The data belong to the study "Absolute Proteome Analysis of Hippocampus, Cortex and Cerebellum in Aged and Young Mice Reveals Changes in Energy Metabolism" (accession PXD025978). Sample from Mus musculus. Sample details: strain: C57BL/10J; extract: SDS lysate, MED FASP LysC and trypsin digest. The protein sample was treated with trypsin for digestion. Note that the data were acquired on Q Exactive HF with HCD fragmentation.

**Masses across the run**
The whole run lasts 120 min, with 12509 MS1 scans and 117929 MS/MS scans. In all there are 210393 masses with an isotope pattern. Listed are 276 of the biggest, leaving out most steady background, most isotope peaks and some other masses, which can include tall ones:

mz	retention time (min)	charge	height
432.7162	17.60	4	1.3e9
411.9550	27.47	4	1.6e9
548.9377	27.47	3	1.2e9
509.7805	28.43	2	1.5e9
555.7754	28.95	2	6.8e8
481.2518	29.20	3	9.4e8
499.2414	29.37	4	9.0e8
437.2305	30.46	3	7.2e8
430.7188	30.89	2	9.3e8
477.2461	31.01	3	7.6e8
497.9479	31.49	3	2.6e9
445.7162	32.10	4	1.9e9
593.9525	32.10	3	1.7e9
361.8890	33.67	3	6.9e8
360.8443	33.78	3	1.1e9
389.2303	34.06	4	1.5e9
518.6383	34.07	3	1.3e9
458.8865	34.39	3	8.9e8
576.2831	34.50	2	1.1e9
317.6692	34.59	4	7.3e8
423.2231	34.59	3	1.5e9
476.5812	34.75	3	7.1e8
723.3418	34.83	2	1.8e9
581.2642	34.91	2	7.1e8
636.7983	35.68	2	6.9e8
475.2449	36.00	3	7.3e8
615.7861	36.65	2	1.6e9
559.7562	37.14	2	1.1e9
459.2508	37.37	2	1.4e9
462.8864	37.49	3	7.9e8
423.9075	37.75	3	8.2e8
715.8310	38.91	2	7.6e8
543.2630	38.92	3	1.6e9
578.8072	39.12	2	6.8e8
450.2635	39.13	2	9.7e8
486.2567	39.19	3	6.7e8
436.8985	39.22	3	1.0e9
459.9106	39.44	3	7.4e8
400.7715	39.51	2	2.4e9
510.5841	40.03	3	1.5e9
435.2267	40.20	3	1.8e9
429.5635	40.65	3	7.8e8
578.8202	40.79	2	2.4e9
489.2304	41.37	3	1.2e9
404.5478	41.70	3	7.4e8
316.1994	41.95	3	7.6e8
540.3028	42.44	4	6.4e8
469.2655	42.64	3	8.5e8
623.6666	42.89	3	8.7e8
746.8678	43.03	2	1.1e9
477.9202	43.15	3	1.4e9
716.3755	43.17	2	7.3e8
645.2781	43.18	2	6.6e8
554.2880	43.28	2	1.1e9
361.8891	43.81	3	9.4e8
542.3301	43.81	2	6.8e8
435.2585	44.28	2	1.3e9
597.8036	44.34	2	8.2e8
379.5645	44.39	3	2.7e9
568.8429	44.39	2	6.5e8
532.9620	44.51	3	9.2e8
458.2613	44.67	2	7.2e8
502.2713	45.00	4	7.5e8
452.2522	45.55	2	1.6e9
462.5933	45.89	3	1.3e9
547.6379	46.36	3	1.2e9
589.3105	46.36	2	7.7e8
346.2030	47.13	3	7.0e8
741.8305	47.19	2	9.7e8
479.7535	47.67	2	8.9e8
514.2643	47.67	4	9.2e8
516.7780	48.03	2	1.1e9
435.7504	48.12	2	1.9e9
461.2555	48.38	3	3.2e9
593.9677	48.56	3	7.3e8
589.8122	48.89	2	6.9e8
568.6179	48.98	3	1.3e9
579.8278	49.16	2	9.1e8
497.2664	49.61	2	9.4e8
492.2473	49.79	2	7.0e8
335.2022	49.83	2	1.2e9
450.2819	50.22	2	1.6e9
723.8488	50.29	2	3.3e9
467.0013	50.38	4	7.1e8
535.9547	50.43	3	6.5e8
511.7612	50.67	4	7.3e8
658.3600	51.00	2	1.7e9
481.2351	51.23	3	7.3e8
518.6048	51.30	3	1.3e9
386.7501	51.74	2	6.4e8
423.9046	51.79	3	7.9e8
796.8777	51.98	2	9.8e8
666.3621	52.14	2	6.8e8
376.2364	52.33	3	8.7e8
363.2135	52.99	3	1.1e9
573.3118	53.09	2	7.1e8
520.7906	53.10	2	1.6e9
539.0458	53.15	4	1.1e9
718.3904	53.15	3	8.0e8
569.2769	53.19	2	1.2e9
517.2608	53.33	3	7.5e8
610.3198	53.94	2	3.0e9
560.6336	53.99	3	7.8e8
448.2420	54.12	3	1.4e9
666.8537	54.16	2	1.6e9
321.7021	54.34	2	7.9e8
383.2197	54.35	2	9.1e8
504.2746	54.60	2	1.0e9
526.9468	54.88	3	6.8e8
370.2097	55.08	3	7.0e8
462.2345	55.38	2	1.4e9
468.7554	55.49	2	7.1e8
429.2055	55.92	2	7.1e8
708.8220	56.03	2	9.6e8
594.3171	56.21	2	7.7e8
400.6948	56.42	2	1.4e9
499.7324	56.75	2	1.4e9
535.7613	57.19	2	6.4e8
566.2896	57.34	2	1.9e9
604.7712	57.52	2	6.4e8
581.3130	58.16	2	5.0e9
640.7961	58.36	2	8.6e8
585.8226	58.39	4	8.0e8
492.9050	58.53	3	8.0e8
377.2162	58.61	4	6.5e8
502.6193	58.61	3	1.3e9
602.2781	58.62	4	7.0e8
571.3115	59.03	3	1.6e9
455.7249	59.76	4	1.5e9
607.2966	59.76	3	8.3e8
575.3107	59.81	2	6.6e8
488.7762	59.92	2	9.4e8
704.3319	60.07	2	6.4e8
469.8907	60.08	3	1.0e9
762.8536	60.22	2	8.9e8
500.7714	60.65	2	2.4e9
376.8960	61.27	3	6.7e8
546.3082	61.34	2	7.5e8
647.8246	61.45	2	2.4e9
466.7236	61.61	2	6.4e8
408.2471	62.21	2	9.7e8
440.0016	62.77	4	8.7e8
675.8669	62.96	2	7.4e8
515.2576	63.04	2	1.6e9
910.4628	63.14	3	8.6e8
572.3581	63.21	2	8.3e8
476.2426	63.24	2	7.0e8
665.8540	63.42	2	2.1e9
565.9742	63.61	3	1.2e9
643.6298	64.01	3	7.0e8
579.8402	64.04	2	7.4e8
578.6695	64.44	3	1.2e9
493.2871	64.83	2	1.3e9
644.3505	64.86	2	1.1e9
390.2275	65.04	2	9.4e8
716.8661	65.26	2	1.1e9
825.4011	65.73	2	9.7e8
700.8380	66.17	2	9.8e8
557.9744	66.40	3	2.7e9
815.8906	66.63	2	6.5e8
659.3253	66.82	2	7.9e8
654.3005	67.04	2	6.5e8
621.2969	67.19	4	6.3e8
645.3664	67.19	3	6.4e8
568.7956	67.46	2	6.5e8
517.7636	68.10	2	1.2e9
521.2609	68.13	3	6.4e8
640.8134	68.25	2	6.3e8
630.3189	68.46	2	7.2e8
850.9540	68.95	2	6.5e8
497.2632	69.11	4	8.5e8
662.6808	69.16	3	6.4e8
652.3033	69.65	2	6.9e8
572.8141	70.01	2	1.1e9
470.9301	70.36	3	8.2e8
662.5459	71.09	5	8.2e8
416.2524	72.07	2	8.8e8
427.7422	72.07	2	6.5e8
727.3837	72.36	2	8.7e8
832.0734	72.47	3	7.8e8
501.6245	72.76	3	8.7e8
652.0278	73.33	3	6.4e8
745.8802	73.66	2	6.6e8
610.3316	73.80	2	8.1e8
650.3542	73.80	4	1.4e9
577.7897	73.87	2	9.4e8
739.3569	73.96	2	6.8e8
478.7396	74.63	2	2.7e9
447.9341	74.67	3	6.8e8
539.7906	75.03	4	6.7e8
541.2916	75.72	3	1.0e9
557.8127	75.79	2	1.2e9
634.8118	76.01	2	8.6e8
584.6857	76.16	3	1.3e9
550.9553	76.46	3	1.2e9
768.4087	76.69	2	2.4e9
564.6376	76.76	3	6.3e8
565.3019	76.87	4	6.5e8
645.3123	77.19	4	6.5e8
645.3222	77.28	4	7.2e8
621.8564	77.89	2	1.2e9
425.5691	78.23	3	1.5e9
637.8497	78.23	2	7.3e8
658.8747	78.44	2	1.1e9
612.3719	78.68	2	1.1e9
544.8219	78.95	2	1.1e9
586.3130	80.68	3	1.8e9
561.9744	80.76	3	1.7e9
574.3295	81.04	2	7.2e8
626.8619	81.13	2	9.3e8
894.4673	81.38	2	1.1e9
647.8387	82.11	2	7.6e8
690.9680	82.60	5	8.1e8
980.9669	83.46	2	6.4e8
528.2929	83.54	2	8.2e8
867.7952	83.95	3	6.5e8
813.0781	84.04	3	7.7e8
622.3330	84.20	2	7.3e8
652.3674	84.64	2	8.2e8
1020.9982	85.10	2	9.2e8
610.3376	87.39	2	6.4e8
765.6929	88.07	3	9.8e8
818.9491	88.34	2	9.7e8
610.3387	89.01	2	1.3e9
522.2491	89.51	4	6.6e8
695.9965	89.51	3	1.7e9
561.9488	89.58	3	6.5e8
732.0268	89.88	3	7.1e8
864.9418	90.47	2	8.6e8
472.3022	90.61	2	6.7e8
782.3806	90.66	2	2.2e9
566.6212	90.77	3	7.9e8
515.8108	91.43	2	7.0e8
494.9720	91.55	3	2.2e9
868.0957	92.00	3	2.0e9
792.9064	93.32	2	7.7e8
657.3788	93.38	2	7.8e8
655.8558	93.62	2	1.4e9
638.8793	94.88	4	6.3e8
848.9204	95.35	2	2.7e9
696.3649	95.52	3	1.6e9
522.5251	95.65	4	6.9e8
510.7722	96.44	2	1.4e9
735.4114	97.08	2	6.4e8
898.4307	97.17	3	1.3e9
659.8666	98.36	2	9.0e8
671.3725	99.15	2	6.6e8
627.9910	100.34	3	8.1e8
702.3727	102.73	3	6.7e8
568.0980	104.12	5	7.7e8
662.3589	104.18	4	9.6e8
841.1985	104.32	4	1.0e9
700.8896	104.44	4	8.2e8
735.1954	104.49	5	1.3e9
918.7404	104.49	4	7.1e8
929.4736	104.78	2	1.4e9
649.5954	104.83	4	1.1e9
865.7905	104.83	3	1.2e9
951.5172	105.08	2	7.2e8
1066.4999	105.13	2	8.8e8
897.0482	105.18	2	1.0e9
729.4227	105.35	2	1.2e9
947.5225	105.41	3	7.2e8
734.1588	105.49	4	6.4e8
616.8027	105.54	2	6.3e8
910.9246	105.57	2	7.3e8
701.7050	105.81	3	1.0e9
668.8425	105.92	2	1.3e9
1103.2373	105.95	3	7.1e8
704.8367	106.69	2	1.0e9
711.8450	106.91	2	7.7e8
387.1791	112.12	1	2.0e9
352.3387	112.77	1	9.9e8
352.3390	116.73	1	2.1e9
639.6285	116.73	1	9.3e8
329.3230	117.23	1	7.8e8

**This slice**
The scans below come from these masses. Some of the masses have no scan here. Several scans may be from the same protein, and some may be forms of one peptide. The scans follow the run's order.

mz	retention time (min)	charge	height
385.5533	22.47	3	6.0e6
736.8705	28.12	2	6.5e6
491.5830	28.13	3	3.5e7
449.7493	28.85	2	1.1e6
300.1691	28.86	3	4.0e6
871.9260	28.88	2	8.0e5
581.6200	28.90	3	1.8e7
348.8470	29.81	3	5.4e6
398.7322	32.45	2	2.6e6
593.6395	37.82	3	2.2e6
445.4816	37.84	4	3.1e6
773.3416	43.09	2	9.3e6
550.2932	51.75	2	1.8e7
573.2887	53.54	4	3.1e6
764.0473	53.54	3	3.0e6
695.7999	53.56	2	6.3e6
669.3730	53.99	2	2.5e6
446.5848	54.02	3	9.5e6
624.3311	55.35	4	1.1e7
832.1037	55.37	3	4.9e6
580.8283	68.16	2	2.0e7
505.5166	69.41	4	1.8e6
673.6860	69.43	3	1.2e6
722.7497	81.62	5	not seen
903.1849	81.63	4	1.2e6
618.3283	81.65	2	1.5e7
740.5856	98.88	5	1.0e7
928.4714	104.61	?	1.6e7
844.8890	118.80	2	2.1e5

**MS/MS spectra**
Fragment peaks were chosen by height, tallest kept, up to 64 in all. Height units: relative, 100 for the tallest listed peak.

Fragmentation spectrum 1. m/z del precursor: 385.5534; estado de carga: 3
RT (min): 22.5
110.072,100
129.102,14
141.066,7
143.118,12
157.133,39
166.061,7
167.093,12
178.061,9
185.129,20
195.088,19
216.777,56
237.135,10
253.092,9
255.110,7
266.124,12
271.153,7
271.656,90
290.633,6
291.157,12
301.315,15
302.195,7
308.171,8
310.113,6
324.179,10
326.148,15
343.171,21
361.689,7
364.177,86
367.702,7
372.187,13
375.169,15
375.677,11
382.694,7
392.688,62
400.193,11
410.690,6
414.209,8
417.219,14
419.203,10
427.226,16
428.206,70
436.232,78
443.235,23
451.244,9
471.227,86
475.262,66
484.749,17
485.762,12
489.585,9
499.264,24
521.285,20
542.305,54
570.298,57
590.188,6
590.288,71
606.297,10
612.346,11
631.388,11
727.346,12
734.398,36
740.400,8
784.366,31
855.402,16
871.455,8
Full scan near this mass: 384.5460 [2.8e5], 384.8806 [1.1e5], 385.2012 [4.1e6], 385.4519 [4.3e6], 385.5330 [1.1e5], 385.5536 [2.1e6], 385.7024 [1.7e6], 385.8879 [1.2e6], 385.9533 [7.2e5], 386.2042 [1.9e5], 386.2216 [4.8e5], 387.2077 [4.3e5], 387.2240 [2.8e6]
Leading candidate: IAVHCTVRGAK (confident)
Peak assignments: immonium H (110.072) | y1-H2O (129.102) | a2 (157.133) | b2 (185.129) | y8+++ (291.157) | int(AVH) (308.171) | y9+++ (324.179) | y7++ (367.702) | y8-H2O++ (427.226) | y8++ (436.232) | y9++ (485.762) | y10++ (521.285) | y6 (631.388) | y7 (734.398) | y8 (871.455)

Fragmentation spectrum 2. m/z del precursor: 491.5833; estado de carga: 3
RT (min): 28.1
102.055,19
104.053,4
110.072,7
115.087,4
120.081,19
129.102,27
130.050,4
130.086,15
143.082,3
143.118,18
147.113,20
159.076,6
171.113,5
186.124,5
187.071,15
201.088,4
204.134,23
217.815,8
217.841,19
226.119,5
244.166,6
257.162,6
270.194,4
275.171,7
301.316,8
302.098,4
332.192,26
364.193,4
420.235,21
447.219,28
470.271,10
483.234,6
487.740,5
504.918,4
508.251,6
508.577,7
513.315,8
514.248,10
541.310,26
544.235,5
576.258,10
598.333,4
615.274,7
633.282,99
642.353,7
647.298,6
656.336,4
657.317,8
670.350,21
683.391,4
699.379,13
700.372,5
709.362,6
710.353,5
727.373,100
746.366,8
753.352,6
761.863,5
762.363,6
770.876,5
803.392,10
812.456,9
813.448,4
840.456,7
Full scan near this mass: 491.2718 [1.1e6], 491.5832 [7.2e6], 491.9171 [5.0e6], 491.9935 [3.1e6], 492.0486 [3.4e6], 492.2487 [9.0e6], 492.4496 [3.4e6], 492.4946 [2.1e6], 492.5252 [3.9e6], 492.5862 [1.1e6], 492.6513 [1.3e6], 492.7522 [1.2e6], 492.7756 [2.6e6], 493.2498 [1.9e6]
Leading candidate: LREAAEGLGEDGAGK (confident)
Peak assignments: immonium E (102.055) | int(AA-CO) (115.087) | y1-H2O (129.102) | y1-NH3 (130.086) | int(AA) (143.082) | int(GL-CO) (143.118) | y1 (147.113) | int(EG-CO) (159.076) | int(GL) (171.113) | y2-H2O (186.124) | int(EG) (187.071) | int(EA) (201.088) | y2 (204.134) | y3-H2O (257.162) | b2 (270.194) | y3 (275.171) | int(GED) (302.098) | y4 (332.192) | b7++ (364.193) | y5 (447.219) | b4 (470.271) | a5 (513.315) | b5 (541.310) | y6 (576.258) | y7-H2O (615.274) | y7 (633.282) | a6 (642.353) | b6 (670.350) | a7 (699.379) | b7-H2O (709.362) | b7-NH3 (710.353) | b7 (727.373) | y8 (746.366) | y9 (803.392) | a8 (812.456) | b8 (840.456)

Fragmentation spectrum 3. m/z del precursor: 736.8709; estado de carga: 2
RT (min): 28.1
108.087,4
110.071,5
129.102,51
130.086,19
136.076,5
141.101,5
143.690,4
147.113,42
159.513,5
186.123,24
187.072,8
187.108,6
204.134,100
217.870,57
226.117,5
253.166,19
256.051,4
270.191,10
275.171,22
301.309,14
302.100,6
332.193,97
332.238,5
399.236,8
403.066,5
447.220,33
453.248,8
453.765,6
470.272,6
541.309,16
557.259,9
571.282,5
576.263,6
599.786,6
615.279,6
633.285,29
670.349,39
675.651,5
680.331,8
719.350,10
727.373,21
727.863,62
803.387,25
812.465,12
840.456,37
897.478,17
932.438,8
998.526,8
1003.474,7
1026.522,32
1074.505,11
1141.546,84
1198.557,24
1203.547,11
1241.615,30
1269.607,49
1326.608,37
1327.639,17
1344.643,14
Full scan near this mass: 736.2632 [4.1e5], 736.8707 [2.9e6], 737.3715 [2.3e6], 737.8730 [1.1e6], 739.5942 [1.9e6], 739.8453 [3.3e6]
Same neutral mass as scan 2, at another charge and at about the same time. Shared peaks include that scan's y1, y2, y3, y4, y5, y6, y7 and y9.
Leading candidate: LREAAEGLGEDGAGK (confident)
Peak assignments: y1-H2O (129.102) | y1-NH3 (130.086) | y1 (147.113) | y2-H2O (186.123) | int(EG) (187.072) | y2-NH3 (187.108) | y2 (204.134) | b2-NH3 (253.166) | b2 (270.191) | y3 (275.171) | int(GED) (302.100) | y4 (332.193) | b3 (399.236) | y5 (447.220) | b4-NH3 (453.248) | b4 (470.272) | b5 (541.309) | b11++ (571.282) | y6 (576.263) | b12++ (599.786) | y7-H2O (615.279) | y7 (633.285) | b6 (670.349) | y14++ (680.331) | b7 (727.373) | p-H2O++ (727.863) | y9 (803.387) | a8 (812.465) | b8 (840.456) | b9 (897.478) | y10 (932.438) | a10 (998.526) | y11 (1003.474) | b10 (1026.522) | y12 (1074.505) | b11 (1141.546) | b12 (1198.557) | y13 (1203.547) | a13 (1241.615) | b13 (1269.607)

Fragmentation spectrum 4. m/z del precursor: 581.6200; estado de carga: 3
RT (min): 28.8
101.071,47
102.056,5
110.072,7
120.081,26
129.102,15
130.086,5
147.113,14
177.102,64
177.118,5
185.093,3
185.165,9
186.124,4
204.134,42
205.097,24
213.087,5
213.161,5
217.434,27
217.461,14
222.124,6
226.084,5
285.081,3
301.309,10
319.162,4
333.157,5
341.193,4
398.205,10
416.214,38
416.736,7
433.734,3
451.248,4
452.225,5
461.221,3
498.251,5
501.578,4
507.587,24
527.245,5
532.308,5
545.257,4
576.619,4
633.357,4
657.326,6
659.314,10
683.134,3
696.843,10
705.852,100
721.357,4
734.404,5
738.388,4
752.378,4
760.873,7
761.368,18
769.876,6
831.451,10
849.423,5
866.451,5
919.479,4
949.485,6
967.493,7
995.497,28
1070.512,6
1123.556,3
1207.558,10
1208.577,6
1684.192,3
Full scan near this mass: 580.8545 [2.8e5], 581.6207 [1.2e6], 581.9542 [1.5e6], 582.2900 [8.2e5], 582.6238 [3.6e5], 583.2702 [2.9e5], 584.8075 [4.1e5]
Leading candidate: GFQPSRPTAQQEPDGK (confident)
Peak assignments: immonium Q (101.071) | immonium E (102.056) | immonium F (120.081) | y1-H2O (129.102) | y1-NH3 (130.086) | y1 (147.113) | a2 (177.102) | int(PS) (185.093) | y2-H2O (186.124) | y2 (204.134) | b2 (205.097) | int(PD) (213.087) | y3 (319.162) | b3 (333.157) | int(PSR) (341.193) | y4-H2O (398.205) | y4 (416.214) | y5-H2O (527.245) | y5 (545.257) | y12++ (657.326) | y13-H2O++ (696.843) | y13++ (705.852) | b7-H2O (752.378) | y14-H2O++ (760.873) | y14++ (769.876) | y10 (1070.512)

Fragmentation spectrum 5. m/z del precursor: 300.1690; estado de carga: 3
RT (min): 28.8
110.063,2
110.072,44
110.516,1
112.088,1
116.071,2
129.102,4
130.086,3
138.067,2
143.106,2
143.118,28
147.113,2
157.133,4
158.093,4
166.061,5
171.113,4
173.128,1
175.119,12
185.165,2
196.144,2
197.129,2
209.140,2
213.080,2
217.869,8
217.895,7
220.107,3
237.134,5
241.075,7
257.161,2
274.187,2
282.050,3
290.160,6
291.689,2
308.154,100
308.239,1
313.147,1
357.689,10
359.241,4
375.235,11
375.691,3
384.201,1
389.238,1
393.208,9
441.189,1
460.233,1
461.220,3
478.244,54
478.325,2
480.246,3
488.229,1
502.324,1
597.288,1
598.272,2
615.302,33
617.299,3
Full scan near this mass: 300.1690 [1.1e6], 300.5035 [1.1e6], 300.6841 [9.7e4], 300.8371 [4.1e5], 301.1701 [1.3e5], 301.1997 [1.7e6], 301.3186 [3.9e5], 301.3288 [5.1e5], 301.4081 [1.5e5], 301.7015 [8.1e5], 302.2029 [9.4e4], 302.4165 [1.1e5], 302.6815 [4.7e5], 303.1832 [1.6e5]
Compared with scan 1, the neutral mass is about 256.15 Da lighter. Shifted by that mass, divided by the ion's charge: that scan's y6 to 375.235 (y3 here), y7 to 478.244 (y4 here), y8 to 615.302 (y5 here), y8++ to 308.154 (y5++ here), y9++ to 357.689 (y6++ here).
Leading candidate: IAVHCTVR (confident)
Peak assignments: immonium H (110.072) | immonium R-NH3 (112.088) | int(AV-CO) (143.118) | a2 (157.133) | y1-NH3 (158.093) | int(AV) (171.113) | y1 (175.119) | int(VH-CO) (209.140) | int(HC-CO) (213.080) | int(VH) (237.134) | int(HC) (241.075) | y2-NH3 (257.161) | y2 (274.187) | y5++ (308.154) | y6++ (357.689) | y3 (375.235) | y7-H2O++ (384.201) | y7++ (393.208) | int(VHCT) (441.189) | y4-H2O (460.233) | y4-NH3 (461.220) | y4 (478.244) | y5-H2O (597.288) | y5-NH3 (598.272) | y5 (615.302)

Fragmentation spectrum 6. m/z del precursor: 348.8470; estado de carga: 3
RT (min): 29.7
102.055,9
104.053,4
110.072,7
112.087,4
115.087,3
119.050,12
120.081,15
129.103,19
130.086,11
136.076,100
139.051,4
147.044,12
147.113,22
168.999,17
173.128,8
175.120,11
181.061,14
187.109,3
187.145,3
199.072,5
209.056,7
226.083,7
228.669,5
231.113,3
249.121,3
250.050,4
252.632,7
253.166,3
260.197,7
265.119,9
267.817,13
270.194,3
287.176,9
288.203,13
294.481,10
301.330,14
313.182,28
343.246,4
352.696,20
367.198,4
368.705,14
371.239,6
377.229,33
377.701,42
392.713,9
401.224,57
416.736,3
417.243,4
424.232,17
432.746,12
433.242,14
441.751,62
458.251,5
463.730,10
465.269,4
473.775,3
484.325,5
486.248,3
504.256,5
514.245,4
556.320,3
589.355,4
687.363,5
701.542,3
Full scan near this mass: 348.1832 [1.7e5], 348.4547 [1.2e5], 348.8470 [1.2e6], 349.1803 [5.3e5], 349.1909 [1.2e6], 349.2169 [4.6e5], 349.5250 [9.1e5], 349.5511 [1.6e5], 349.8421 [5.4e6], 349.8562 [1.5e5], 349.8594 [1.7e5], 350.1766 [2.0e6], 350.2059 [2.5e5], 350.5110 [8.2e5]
Leading candidate: ENPMRELR (confident)
Peak assignments: a1 (102.055) | immonium M (104.053) | immonium R-NH3 (112.087) | y1 (175.120) | b2-H2O (226.083) | y6+++ (267.817) | y2-H2O (270.194) | y4++ (287.176) | y2 (288.203) | y5++ (352.696) | y6-NH3++ (392.713) | y6++ (401.224) | y3 (417.243) | y7++ (458.251) | y4-NH3 (556.320) | y5-NH3 (687.363)

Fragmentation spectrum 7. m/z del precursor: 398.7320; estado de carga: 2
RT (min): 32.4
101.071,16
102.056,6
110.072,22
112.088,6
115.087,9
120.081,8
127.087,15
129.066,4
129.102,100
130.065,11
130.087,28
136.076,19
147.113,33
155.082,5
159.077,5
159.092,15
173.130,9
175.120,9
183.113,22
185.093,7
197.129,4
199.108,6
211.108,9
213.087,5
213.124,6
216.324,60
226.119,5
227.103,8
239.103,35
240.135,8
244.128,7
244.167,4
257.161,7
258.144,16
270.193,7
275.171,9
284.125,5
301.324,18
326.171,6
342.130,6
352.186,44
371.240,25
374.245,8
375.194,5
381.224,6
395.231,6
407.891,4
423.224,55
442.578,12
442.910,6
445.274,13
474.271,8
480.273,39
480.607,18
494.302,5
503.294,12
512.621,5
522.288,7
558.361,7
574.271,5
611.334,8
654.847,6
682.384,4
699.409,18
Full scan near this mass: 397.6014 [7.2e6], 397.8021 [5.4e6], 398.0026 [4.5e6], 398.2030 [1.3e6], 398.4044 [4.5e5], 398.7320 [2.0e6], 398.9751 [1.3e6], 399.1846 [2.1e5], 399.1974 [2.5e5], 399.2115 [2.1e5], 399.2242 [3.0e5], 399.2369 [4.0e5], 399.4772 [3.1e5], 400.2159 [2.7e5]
Leading candidate: VPEPVQK (tentative)
Peak assignments: immonium Q (101.071) | immonium E (102.056) | y1-H2O (129.102) | y1-NH3 (130.087) | y1 (147.113) | b2 (197.129) | y2-H2O (257.161) | y2-NH3 (258.144) | y2 (275.171) | b3 (326.171) | a4 (395.231) | b4 (423.224) | b5 (522.288)

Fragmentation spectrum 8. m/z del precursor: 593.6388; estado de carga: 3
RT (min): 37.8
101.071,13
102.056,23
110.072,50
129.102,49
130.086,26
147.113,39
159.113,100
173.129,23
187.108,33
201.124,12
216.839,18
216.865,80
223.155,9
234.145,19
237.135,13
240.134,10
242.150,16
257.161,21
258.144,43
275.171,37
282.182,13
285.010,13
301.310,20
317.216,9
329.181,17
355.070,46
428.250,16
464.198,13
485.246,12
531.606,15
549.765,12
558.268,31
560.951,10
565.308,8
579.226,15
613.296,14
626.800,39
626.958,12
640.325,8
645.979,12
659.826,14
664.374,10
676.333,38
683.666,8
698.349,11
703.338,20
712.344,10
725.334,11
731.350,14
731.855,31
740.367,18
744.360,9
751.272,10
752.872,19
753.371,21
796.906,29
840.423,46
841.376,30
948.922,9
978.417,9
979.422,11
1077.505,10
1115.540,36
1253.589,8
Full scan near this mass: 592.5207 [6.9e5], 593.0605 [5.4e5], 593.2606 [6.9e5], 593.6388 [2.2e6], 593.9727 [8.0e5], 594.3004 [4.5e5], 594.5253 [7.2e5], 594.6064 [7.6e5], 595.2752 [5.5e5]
Leading candidate: VSLQVHPDRVEEDQK (confident)
Peak assignments: immonium Q (101.071) | immonium E (102.056) | immonium H (110.072) | y1-H2O (129.102) | y1-NH3 (130.086) | y1 (147.113) | a2 (159.113) | int(SL-CO) (173.129) | b2 (187.108) | int(SL) (201.124) | int(VH) (237.135) | int(LQ) (242.150) | y2-H2O (257.161) | y2-NH3 (258.144) | y2 (275.171) | b3-H2O (282.182) | int(SLQ) (329.181) | b4 (428.250) | y13+++ (531.606) | y9++ (558.268) | y10++ (626.800) | b6 (664.374) | y11++ (676.333) | y12-H2O++ (731.350) | y12-NH3++ (731.855) | y12++ (740.367) | b13-NH3++ (744.360) | b13++ (752.872) | b13++ isotope (753.371) | y13++ (796.906) | y14++ (840.423) | y9 (1115.540)

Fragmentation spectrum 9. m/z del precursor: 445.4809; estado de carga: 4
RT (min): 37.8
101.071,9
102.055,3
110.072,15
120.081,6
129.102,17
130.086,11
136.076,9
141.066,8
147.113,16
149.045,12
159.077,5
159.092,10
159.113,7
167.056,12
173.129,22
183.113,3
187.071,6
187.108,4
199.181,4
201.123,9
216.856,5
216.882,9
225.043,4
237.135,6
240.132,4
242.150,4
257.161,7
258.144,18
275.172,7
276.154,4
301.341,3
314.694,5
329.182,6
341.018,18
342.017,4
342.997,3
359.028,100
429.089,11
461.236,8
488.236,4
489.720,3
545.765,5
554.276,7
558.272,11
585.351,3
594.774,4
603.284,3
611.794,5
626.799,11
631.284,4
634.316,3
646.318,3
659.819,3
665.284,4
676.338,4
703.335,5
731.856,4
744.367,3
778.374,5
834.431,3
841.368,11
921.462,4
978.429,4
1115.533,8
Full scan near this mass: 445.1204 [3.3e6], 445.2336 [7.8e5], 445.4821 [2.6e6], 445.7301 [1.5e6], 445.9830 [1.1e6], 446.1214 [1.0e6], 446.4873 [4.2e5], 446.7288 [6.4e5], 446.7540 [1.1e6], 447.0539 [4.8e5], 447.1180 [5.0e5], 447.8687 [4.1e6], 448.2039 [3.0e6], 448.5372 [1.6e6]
Same neutral mass as scan 8, at another charge and at about the same time. The peaks in common include that scan's b2, y1, y2, y9, y9++, y10++ and y11++.
Leading candidate: VSLQVHPDRVEEDQK (fairly confident)
Peak assignments: immonium Q (101.071) | immonium E (102.055) | immonium H (110.072) | y1-H2O (129.102) | y1-NH3 (130.086) | y1 (147.113) | a2 (159.113) | b2 (187.108) | y2-H2O (257.161) | y2-NH3 (258.144) | y2 (275.172) | int(SLQ) (329.182) | y9++ (558.272) | y10++ (626.799) | y11++ (676.338) | y12-NH3++ (731.856) | b13-NH3++ (744.367) | y9 (1115.533)

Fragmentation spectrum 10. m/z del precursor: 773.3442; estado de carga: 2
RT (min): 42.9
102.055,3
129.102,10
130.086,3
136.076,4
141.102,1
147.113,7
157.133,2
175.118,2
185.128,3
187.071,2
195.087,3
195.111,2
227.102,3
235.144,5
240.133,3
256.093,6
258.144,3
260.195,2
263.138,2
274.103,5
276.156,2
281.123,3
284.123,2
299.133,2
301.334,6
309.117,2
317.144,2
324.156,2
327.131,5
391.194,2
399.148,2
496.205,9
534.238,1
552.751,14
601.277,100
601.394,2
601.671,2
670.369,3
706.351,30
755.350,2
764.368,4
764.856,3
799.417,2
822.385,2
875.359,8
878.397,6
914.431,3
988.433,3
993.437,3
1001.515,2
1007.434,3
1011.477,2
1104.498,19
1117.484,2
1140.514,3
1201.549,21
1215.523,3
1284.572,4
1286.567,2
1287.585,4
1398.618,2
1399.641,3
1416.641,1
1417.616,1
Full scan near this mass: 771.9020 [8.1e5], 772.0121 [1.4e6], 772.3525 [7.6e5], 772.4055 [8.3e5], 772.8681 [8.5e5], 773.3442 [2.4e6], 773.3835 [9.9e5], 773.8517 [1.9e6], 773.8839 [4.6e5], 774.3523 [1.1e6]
Leading candidate: EGSAPPEGDPAFSER (confident)
Peak assignments: a1 (102.055) | y1 (175.118) | b2 (187.071) | int(PP) (195.111) | int(PE) (227.102) | b3-H2O (256.093) | b3 (274.103) | int(PEG) (284.123) | int(PPE) (324.156) | b4-H2O (327.131) | y3 (391.194) | int(PEGD) (399.148) | int(PPEGD) (496.205) | y10++ (552.751) | y11++ (601.277) | y6 (706.351) | y8 (878.397) | y9 (1007.434) | y10 (1104.498) | y11 (1201.549) | y14-H2O (1398.618) | y14 (1416.641)

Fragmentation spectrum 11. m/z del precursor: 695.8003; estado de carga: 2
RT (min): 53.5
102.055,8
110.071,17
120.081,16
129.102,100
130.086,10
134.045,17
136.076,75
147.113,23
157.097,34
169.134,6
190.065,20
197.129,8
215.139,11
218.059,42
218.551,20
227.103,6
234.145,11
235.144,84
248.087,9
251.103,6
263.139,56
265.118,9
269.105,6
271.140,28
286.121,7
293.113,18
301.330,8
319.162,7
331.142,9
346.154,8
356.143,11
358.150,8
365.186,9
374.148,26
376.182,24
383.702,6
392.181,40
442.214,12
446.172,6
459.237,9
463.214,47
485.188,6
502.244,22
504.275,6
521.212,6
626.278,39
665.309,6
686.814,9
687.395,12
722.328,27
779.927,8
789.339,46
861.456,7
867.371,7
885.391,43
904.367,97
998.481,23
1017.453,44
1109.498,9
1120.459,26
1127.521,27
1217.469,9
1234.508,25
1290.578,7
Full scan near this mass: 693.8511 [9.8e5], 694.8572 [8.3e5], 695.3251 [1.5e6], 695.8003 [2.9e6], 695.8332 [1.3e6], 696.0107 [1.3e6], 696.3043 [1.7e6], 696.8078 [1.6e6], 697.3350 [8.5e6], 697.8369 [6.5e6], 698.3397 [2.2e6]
Leading candidate: GVNCIDYYSGGDK (confident)
Peak assignments: a2 (129.102) | y1-NH3 (130.086) | immonium Y (136.076) | y1 (147.113) | b2 (157.097) | int(NC-CO) (190.065) | int(NC) (218.059) | int(YS) (251.103) | b3 (271.140) | y3 (319.162) | int(NCI) (331.142) | a4 (346.154) | b4 (374.148) | y4 (376.182) | int(IDY) (392.181) | int(NCID) (446.172) | y5 (463.214) | y6 (626.278) | y7 (789.339) | y8 (904.367) | y9 (1017.453) | y10 (1120.459) | y11-NH3 (1217.469) | y11 (1234.508)

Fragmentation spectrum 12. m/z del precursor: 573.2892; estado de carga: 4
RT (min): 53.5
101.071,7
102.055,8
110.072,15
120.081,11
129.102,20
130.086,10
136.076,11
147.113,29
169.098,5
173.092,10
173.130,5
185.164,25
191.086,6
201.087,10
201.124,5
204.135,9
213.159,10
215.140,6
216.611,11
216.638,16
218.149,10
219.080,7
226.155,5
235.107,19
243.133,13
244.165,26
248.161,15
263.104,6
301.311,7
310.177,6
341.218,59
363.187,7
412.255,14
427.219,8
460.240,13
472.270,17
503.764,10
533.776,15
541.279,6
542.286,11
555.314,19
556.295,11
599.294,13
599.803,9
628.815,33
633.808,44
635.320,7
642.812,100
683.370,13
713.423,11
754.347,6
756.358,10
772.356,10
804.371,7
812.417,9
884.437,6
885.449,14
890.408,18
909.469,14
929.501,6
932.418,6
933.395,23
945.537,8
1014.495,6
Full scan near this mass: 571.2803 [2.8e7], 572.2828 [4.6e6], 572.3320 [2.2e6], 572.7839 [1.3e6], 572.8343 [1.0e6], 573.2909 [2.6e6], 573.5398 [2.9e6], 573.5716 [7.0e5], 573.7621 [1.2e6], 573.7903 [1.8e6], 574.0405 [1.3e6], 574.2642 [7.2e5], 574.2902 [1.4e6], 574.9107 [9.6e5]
Leading candidate: RIMAPPERDMSPPEGDVAPPK (confident)
Peak assignments: immonium E (102.055) | y1-H2O (129.102) | y1-NH3 (130.086) | y1 (147.113) | int(AP) (169.098) | int(MS-CO) (191.086) | int(MS) (219.080) | y2-H2O (226.155) | y2 (244.165) | y3 (341.218) | y4 (412.255) | b4 (472.270) | y10++ (503.764) | b9++ (533.776) | b10++ (599.294) | b11-H2O++ (633.808) | b11++ (642.812) | y7 (683.370) | y8 (812.417) | b16++ (890.408) | y9 (909.469)

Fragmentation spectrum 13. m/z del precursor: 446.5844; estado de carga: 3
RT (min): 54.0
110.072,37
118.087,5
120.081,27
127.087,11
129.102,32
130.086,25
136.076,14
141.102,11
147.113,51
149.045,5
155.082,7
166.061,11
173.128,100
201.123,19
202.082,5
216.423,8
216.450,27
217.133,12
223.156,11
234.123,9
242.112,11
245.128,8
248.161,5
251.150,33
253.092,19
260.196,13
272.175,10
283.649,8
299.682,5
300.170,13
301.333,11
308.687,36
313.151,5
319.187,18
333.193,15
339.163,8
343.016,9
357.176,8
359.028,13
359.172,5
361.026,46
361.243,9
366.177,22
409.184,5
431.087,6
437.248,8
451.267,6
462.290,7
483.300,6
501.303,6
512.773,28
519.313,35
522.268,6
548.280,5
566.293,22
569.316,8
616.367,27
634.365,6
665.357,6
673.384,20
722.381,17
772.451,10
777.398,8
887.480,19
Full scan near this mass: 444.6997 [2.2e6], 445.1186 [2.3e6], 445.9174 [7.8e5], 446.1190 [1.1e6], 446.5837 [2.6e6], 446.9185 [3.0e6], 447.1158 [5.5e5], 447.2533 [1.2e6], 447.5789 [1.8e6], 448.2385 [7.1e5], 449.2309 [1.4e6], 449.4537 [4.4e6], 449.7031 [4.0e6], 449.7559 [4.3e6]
Leading candidate: SLLHDVGPGTTIK (confident)
Peak assignments: immonium H (110.072) | int(GP-CO) (127.087) | y1-H2O (129.102) | y1-NH3 (130.086) | y1 (147.113) | int(GP) (155.082) | a2 (173.128) | b2 (201.123) | b4-H2O++ (217.133) | int(LH-CO) (223.156) | int(LH) (251.150) | int(HD) (253.092) | y2 (260.196) | b5++ (283.649) | y6-H2O++ (299.682) | y6-NH3++ (300.170) | y6++ (308.687) | int(GPGT) (313.151) | int(PGTT) (357.176) | y3 (361.243) | int(LHD) (366.177) | int(HDVG) (409.184) | b4 (451.267) | y4 (462.290) | y5-H2O (501.303) | y10++ (512.773) | y5 (519.313) | b5-H2O (548.280) | b5 (566.293) | y11++ (569.316) | y6 (616.367) | b6 (665.357) | y7 (673.384) | b7 (722.381) | y8 (772.451) | y9 (887.480)

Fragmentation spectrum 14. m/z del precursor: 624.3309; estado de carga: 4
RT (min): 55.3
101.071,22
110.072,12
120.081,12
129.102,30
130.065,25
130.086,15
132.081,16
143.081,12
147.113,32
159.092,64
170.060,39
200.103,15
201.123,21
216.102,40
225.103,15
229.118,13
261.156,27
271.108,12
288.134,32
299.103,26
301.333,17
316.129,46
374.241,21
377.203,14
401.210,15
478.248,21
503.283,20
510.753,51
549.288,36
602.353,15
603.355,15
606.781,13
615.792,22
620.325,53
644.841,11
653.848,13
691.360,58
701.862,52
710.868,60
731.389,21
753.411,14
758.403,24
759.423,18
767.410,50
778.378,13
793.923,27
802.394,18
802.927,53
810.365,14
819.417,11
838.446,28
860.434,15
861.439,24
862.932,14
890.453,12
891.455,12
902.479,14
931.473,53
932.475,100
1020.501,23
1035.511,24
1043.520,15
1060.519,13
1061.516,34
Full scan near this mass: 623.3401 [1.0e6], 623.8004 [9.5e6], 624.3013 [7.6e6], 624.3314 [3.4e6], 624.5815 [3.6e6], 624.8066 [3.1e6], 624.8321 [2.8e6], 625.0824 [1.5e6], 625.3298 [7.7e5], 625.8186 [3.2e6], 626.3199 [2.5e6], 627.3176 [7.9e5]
Leading candidate: EGLQRGISLSHQNLAAQAAATTEK (fairly confident)
Peak assignments: immonium Q (101.071) | immonium H (110.072) | y1-H2O (129.102) | y1-NH3 (130.086) | y1 (147.113) | y3 (377.203) | y8-H2O++ (401.210) | y4 (478.248) | y5 (549.288) | y6 (620.325) | b12-H2O++ (644.841) | b12++ (653.848) | y7 (691.360) | b13-H2O++ (701.862) | b13++ (710.868) | b14-H2O++ (758.403) | b14++ (767.410) | b15-H2O++ (793.923) | y8-NH3 (802.394) | b15++ (802.927) | y8 (819.417) | b16++ (838.446) | y9 (890.453) | y9 isotope (891.455) | b17++ (902.479)
Likely also present: WEAEEVELNK (2+, m/z 623.80): y2 (261.156) | b2 (316.129) | y3 (374.241) | y4 (503.283) | y5 (602.353) | y6 (731.389) | y7 (860.434) | y8 (931.473) | y9 (1060.519)

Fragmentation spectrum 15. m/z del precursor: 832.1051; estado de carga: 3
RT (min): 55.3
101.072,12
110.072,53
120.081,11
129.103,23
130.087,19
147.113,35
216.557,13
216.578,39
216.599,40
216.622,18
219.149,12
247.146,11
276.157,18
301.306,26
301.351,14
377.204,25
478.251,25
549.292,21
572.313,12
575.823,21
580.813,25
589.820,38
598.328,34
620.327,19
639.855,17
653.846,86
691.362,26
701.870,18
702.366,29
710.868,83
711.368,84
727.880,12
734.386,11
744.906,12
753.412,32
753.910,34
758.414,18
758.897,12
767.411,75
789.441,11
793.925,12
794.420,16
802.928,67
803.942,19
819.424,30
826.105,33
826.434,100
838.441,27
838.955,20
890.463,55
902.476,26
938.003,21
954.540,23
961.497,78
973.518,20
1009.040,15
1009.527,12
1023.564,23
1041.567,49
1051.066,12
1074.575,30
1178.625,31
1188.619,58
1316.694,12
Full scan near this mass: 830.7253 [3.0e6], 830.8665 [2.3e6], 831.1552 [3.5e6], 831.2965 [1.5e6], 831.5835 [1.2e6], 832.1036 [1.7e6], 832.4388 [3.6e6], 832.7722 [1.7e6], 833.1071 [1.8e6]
Same neutral mass as scan 14, in a different charge state and at about the same time. Recurring here: scan 14's y1, y3, y4, y5, y6, y7, y8 and y9.
Leading candidate: EGLQRGISLSHQNLAAQAAATTEK (confident)
Peak assignments: immonium Q (101.072) | immonium H (110.072) | y1-H2O (129.103) | y1-NH3 (130.087) | y1 (147.113) | y2 (276.157) | y3 (377.204) | y4 (478.251) | y5 (549.292) | b11-H2O++ (580.813) | b11++ (589.820) | y6 (620.327) | b12++ (653.846) | y7 (691.362) | b13-H2O++ (701.870) | b13-NH3++ (702.366) | b13++ (710.868) | b13++ isotope (711.368) | b14-H2O++ (758.414) | b14-NH3++ (758.897) | b14++ (767.411) | b15-H2O++ (793.925) | b15-NH3++ (794.420) | b15++ (802.928) | y8 (819.424) | p-H2O+++ (826.105) | p-NH3+++ (826.434) | b16++ (838.441) | y9 (890.463) | b17++ (902.476) | b18++ (938.003) | b9 (954.540) | y10 (961.497) | b19++ (973.518) | b20++ (1009.040) | b10-H2O (1023.564) | b10 (1041.567) | y11 (1074.575) | b11 (1178.625) | y12 (1188.619) | y13 (1316.694)

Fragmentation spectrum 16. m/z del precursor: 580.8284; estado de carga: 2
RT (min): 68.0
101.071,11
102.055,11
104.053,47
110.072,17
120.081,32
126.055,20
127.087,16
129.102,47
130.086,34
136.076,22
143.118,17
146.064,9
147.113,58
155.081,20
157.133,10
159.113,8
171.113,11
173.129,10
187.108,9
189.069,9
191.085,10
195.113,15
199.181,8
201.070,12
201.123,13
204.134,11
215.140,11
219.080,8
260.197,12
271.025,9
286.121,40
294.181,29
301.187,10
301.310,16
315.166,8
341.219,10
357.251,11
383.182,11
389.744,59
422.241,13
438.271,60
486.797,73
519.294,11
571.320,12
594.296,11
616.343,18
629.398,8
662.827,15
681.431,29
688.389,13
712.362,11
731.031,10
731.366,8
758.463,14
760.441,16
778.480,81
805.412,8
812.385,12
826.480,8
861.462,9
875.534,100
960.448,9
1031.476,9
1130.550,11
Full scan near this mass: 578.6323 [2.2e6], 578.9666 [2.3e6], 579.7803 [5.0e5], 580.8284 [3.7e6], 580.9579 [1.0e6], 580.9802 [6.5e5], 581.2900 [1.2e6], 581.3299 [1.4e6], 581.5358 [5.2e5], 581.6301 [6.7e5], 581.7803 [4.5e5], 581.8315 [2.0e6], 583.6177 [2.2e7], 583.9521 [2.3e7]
Leading candidate: MGPPPPGGLPIK (confident)
Peak assignments: immonium M (104.053) | int(GP-CO) (127.087) | y1-H2O (129.102) | y1-NH3 (130.086) | int(GL-CO) (143.118) | y1 (147.113) | int(GP) (155.081) | int(GL) (171.113) | b2 (189.069) | int(PP) (195.113) | y2 (260.197) | b3 (286.121) | y7++ (341.219) | y3 (357.251) | y8++ (389.744) | int(PPGGL) (422.241) | y9++ (438.271) | y10++ (486.797) | int(PPPGGL) (519.294) | y7 (681.431) | y8 (778.480) | y9 (875.534)

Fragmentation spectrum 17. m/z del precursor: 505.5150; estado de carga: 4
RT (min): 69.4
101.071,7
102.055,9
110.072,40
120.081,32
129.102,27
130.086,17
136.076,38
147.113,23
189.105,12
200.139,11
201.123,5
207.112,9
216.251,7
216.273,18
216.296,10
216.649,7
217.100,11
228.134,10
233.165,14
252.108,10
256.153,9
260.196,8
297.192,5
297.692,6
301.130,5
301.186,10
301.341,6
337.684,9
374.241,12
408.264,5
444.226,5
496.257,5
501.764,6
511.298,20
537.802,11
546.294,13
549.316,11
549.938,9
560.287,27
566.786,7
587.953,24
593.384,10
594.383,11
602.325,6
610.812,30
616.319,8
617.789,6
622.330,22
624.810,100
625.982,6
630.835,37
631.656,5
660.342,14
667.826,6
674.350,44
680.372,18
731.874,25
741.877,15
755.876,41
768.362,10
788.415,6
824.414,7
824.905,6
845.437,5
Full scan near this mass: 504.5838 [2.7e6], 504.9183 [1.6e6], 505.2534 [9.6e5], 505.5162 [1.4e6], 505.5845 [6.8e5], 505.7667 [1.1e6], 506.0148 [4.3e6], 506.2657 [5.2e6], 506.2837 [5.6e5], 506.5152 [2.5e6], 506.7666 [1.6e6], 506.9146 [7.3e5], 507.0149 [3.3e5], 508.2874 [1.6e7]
Leading candidate: LCLNICVGESGDRLTRAAK (confident)
Peak assignments: immonium E (102.055) | y1-H2O (129.102) | y1-NH3 (130.086) | y1 (147.113) | a2 (189.105) | y2-H2O (200.139) | y2-NH3 (201.123) | b2 (217.100) | y7++ (408.264) | b4 (444.226) | y10++ (537.802) | y11++ (602.325) | y12++ (630.835) | y13++ (680.372) | y14++ (731.874) | y15++ (788.415) | y16++ (845.437)

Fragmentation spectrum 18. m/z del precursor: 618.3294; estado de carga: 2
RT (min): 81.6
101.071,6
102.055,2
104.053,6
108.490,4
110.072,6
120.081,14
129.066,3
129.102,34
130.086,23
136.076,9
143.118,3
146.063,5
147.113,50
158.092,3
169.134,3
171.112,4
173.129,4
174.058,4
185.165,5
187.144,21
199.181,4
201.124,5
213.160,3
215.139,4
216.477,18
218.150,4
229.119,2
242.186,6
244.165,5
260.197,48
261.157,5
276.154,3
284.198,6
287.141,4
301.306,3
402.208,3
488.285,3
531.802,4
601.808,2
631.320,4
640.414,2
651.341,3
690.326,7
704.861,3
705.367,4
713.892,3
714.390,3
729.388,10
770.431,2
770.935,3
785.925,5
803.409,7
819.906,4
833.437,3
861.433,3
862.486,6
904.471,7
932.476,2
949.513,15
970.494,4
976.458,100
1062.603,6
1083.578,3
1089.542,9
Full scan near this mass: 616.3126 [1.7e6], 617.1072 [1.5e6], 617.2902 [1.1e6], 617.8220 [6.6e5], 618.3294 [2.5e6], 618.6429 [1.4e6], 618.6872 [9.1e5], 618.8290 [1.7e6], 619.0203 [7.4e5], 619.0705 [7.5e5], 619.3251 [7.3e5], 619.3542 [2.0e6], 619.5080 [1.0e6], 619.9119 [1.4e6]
Leading candidate: [Acetyl]-MISTRVMDIK (confident)
Peak assignments: immonium M (104.053) | y1-H2O (129.102) | y1-NH3 (130.086) | a1 (146.063) | y1 (147.113) | int(IS-CO) (173.129) | b1 (174.058) | int(IS) (201.124) | int(DI) (229.119) | y2-H2O (242.186) | y2 (260.197) | b2 (287.141) | y9++ (531.802) | b5 (631.320) | a7 (833.437) | b7 (861.433) | y7 (862.486) | y8 (949.513) | b8 (976.458) | y9 (1062.603) | b9 (1089.542)

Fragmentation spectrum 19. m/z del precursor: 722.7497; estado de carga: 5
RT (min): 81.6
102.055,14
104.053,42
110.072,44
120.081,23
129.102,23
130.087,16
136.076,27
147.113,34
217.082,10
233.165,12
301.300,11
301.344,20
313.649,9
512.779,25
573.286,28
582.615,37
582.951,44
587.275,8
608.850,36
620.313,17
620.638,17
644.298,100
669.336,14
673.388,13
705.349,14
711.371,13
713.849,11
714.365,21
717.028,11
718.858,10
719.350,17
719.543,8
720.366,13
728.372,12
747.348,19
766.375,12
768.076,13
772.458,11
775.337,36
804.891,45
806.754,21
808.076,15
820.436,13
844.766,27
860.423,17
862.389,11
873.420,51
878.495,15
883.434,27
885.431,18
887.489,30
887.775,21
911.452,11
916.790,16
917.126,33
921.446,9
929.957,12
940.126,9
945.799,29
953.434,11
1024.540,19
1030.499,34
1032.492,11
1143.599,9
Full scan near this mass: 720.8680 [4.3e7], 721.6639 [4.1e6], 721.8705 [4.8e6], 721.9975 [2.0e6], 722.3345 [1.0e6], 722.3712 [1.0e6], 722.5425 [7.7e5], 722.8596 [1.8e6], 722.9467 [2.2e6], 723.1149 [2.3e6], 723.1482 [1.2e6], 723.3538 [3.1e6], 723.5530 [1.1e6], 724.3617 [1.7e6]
Relative to scan 13, the neutral mass is about 2271.98 Da heavier. Shared peaks include scan 13's y1, y7, y8, y9 and y10++.
Leading candidate: RAEETGMSSEDDGLPRSPPEMSLLHDVGPGTTIK (fairly confident)
Peak assignments: immonium E (102.055) | immonium M (104.053) | immonium H (110.072) | y1-H2O (129.102) | y1-NH3 (130.087) | y1 (147.113) | b6-H2O++ (313.649) | y10++ (512.779) | b5 (587.275) | b6 (644.298) | y7 (673.388) | y20+++ (711.371) | p-NH3^5 (719.350) | a7 (747.348) | y22+++ (768.076) | y8 (772.458) | b7 (775.337) | y24+++ (844.766) | y9 (887.489) | y25+++ (887.775) | y26+++ (916.790) | y26+++ isotope (917.126) | y27+++ (945.799) | y10 (1024.540)

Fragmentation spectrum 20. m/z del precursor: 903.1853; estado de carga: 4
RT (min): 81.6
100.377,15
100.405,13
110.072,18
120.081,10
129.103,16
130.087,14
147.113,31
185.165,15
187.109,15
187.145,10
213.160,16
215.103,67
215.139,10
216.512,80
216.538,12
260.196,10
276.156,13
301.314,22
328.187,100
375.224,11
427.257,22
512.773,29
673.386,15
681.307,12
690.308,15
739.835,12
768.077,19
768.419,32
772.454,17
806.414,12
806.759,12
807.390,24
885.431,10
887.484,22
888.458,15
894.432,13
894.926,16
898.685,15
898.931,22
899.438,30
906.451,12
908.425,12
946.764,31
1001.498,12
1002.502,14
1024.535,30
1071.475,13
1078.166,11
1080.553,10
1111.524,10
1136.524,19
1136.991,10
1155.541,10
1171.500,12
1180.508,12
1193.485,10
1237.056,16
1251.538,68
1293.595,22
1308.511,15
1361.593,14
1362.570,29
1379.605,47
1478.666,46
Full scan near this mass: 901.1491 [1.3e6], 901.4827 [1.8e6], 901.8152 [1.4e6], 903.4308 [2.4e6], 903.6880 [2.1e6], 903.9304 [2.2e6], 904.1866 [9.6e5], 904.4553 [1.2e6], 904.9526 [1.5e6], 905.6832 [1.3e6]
Same neutral mass as scan 19, at another charge and at about the same time. Shared peaks include that scan's y1, y7, y8, y9, y10, y10++ and y22+++.
Leading candidate: RAEETGMSSEDDGLPRSPPEMSLLHDVGPGTTIK (fairly confident)
Peak assignments: immonium H (110.072) | y1-H2O (129.103) | y1-NH3 (130.087) | y1 (147.113) | y2 (260.196) | y7-H2O++ (328.187) | y10++ (512.773) | y7 (673.386) | y22+++ (768.077) | y22+++ isotope (768.419) | y8 (772.454) | y23+++ (806.414) | y9 (887.484) | p-H2O++++ (898.685) | p-NH3++++ (898.931) | b25+++ (908.425) | b26+++ (946.764) | y10 (1024.535) | b20++ (1071.475) | b21++ (1136.991) | b22-H2O++ (1171.500) | b22++ (1180.508) | b11 (1193.485) | b23++ (1237.056) | b24++ (1293.595) | b12 (1308.511)

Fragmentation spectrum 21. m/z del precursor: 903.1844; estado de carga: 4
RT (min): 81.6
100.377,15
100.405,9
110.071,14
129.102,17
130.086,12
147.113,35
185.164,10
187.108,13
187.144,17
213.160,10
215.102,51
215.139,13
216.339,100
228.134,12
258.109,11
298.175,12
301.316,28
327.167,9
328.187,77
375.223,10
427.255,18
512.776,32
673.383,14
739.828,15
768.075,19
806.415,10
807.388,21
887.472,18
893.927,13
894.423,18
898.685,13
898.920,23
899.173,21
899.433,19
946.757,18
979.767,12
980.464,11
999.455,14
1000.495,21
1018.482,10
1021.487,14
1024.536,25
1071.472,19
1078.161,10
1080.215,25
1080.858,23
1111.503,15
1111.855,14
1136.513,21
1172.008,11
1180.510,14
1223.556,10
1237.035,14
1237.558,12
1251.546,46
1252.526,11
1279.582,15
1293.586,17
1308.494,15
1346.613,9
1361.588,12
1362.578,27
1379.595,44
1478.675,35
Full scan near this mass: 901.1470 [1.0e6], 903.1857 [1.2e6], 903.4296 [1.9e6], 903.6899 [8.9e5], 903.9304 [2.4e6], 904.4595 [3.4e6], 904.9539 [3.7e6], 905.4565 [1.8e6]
The same precursor as scan 20 and at about the same time. Shared peaks include that scan's b26+++, y1, y7, y9, y10, y10++, y22+++ and y23+++.
Leading candidate: RAEETGMSSEDDGLPRSPPEMSLLHDVGPGTTIK (fairly confident)
Peak assignments: immonium H (110.071) | y1-H2O (129.102) | y1-NH3 (130.086) | y1 (147.113) | y7-H2O++ (328.187) | y10++ (512.776) | y7 (673.383) | y22+++ (768.075) | y23+++ (806.415) | y9 (887.472) | p-H2O++++ (898.685) | p-NH3++++ (898.920) | p-NH3++++ isotope (899.173) | b26+++ (946.757) | b27+++ (979.767) | y10 (1024.536) | b20++ (1071.472) | b22-NH3++ (1172.008) | b22++ (1180.510) | b23++ (1237.035) | b24++ (1293.586) | b12 (1308.494)

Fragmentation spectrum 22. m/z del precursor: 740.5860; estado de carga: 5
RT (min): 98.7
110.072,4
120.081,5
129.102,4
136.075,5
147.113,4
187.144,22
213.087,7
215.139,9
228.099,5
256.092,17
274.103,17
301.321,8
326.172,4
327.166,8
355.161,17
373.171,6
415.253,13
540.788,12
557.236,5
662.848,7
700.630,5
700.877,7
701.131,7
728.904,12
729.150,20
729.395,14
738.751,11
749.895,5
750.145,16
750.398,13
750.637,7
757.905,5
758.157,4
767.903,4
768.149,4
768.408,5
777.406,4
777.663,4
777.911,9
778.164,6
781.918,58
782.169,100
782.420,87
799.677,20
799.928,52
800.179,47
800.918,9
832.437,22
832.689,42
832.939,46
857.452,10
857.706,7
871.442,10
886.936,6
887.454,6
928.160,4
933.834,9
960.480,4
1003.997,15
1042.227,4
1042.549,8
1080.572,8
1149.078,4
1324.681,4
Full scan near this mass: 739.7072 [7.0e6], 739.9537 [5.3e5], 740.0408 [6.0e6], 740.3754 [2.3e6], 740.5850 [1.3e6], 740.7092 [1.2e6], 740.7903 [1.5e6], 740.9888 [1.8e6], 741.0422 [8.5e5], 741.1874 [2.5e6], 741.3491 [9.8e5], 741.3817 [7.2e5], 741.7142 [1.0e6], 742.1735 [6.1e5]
Leading candidate: no peptide assigned

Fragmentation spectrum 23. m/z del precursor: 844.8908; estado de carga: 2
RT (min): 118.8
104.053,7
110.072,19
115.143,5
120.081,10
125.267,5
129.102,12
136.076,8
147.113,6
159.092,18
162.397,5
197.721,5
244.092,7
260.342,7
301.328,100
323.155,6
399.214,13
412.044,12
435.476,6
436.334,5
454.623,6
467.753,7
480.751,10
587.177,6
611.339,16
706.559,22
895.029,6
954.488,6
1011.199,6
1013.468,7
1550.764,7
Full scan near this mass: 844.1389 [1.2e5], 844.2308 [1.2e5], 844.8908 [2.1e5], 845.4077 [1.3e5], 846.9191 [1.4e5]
Leading candidate: no peptide assigned

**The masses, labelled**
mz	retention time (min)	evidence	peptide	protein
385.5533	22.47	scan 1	IAVHCTVRGAK	Rpl11
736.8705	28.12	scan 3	LREAAEGLGEDGAGK	Cracdl
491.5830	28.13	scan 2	LREAAEGLGEDGAGK	Cracdl
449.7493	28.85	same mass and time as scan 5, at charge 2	IAVHCTVR	Rpl11
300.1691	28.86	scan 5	IAVHCTVR	Rpl11
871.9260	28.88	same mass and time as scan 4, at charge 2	GFQPSRPTAQQEPDGK	Copb2
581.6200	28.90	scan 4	GFQPSRPTAQQEPDGK	Copb2
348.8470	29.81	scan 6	ENPMRELR	Rpl11
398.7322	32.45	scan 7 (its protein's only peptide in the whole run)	VPEPVQK (only a guess)	Zswim4, if the peptide is right (rests on one peptide)
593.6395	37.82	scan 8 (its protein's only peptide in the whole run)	VSLQVHPDRVEEDQK	Dnajc9 (rests on one peptide)
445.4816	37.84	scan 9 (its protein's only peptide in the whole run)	VSLQVHPDRVEEDQK	Dnajc9 (rests on one peptide)
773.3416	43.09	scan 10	EGSAPPEGDPAFSER	Cracdl
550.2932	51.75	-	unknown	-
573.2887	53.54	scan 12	RIMAPPERDMSPPEGDVAPPK	Cracdl
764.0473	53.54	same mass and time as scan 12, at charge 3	RIMAPPERDMSPPEGDVAPPK	Cracdl
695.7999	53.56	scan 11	GVNCIDYYSGGDK	Copb2
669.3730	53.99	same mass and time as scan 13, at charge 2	SLLHDVGPGTTIK	Cracdl
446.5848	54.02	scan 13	SLLHDVGPGTTIK	Cracdl
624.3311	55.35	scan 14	EGLQRGISLSHQNLAAQAAATTEK	a variant or close relative of Cracdl
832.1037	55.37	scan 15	EGLQRGISLSHQNLAAQAAATTEK	a variant or close relative of Cracdl
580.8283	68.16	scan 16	MGPPPPGGLPIK	Cracdl
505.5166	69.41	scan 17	LCLNICVGESGDRLTRAAK	Rpl11
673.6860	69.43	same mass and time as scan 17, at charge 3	LCLNICVGESGDRLTRAAK	Rpl11
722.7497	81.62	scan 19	RAEETGMSSEDDGLPRSPPEMSLLHDVGPGTTIK	Cracdl
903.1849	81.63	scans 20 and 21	RAEETGMSSEDDGLPRSPPEMSLLHDVGPGTTIK	Cracdl
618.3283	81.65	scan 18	[Acetyl]-MISTRVMDIK	Cracdl
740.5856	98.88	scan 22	unknown	-
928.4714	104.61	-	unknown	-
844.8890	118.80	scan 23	unknown	-

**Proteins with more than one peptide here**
- Scans 1, 5, 6 and 17: 4 peptides of Large ribosomal subunit protein uL5 (Rpl11, Q9CXW4). These scans cover residues 9-16, 20-38 and 68-78 of its 178 residues.
- Scans 2, 3, 10, 12, 13, 14, 15, 16, 18, 19, 20 and 21: 8 peptides of Capping protein inhibiting regulator of actin like (Cracdl, E9Q3M9) or of its close relatives.
- Scans 4 and 11: 2 peptides of Coatomer subunit beta' (Copb2, O55029). These scans cover residues 187-199 and 841-856 of its 905 residues.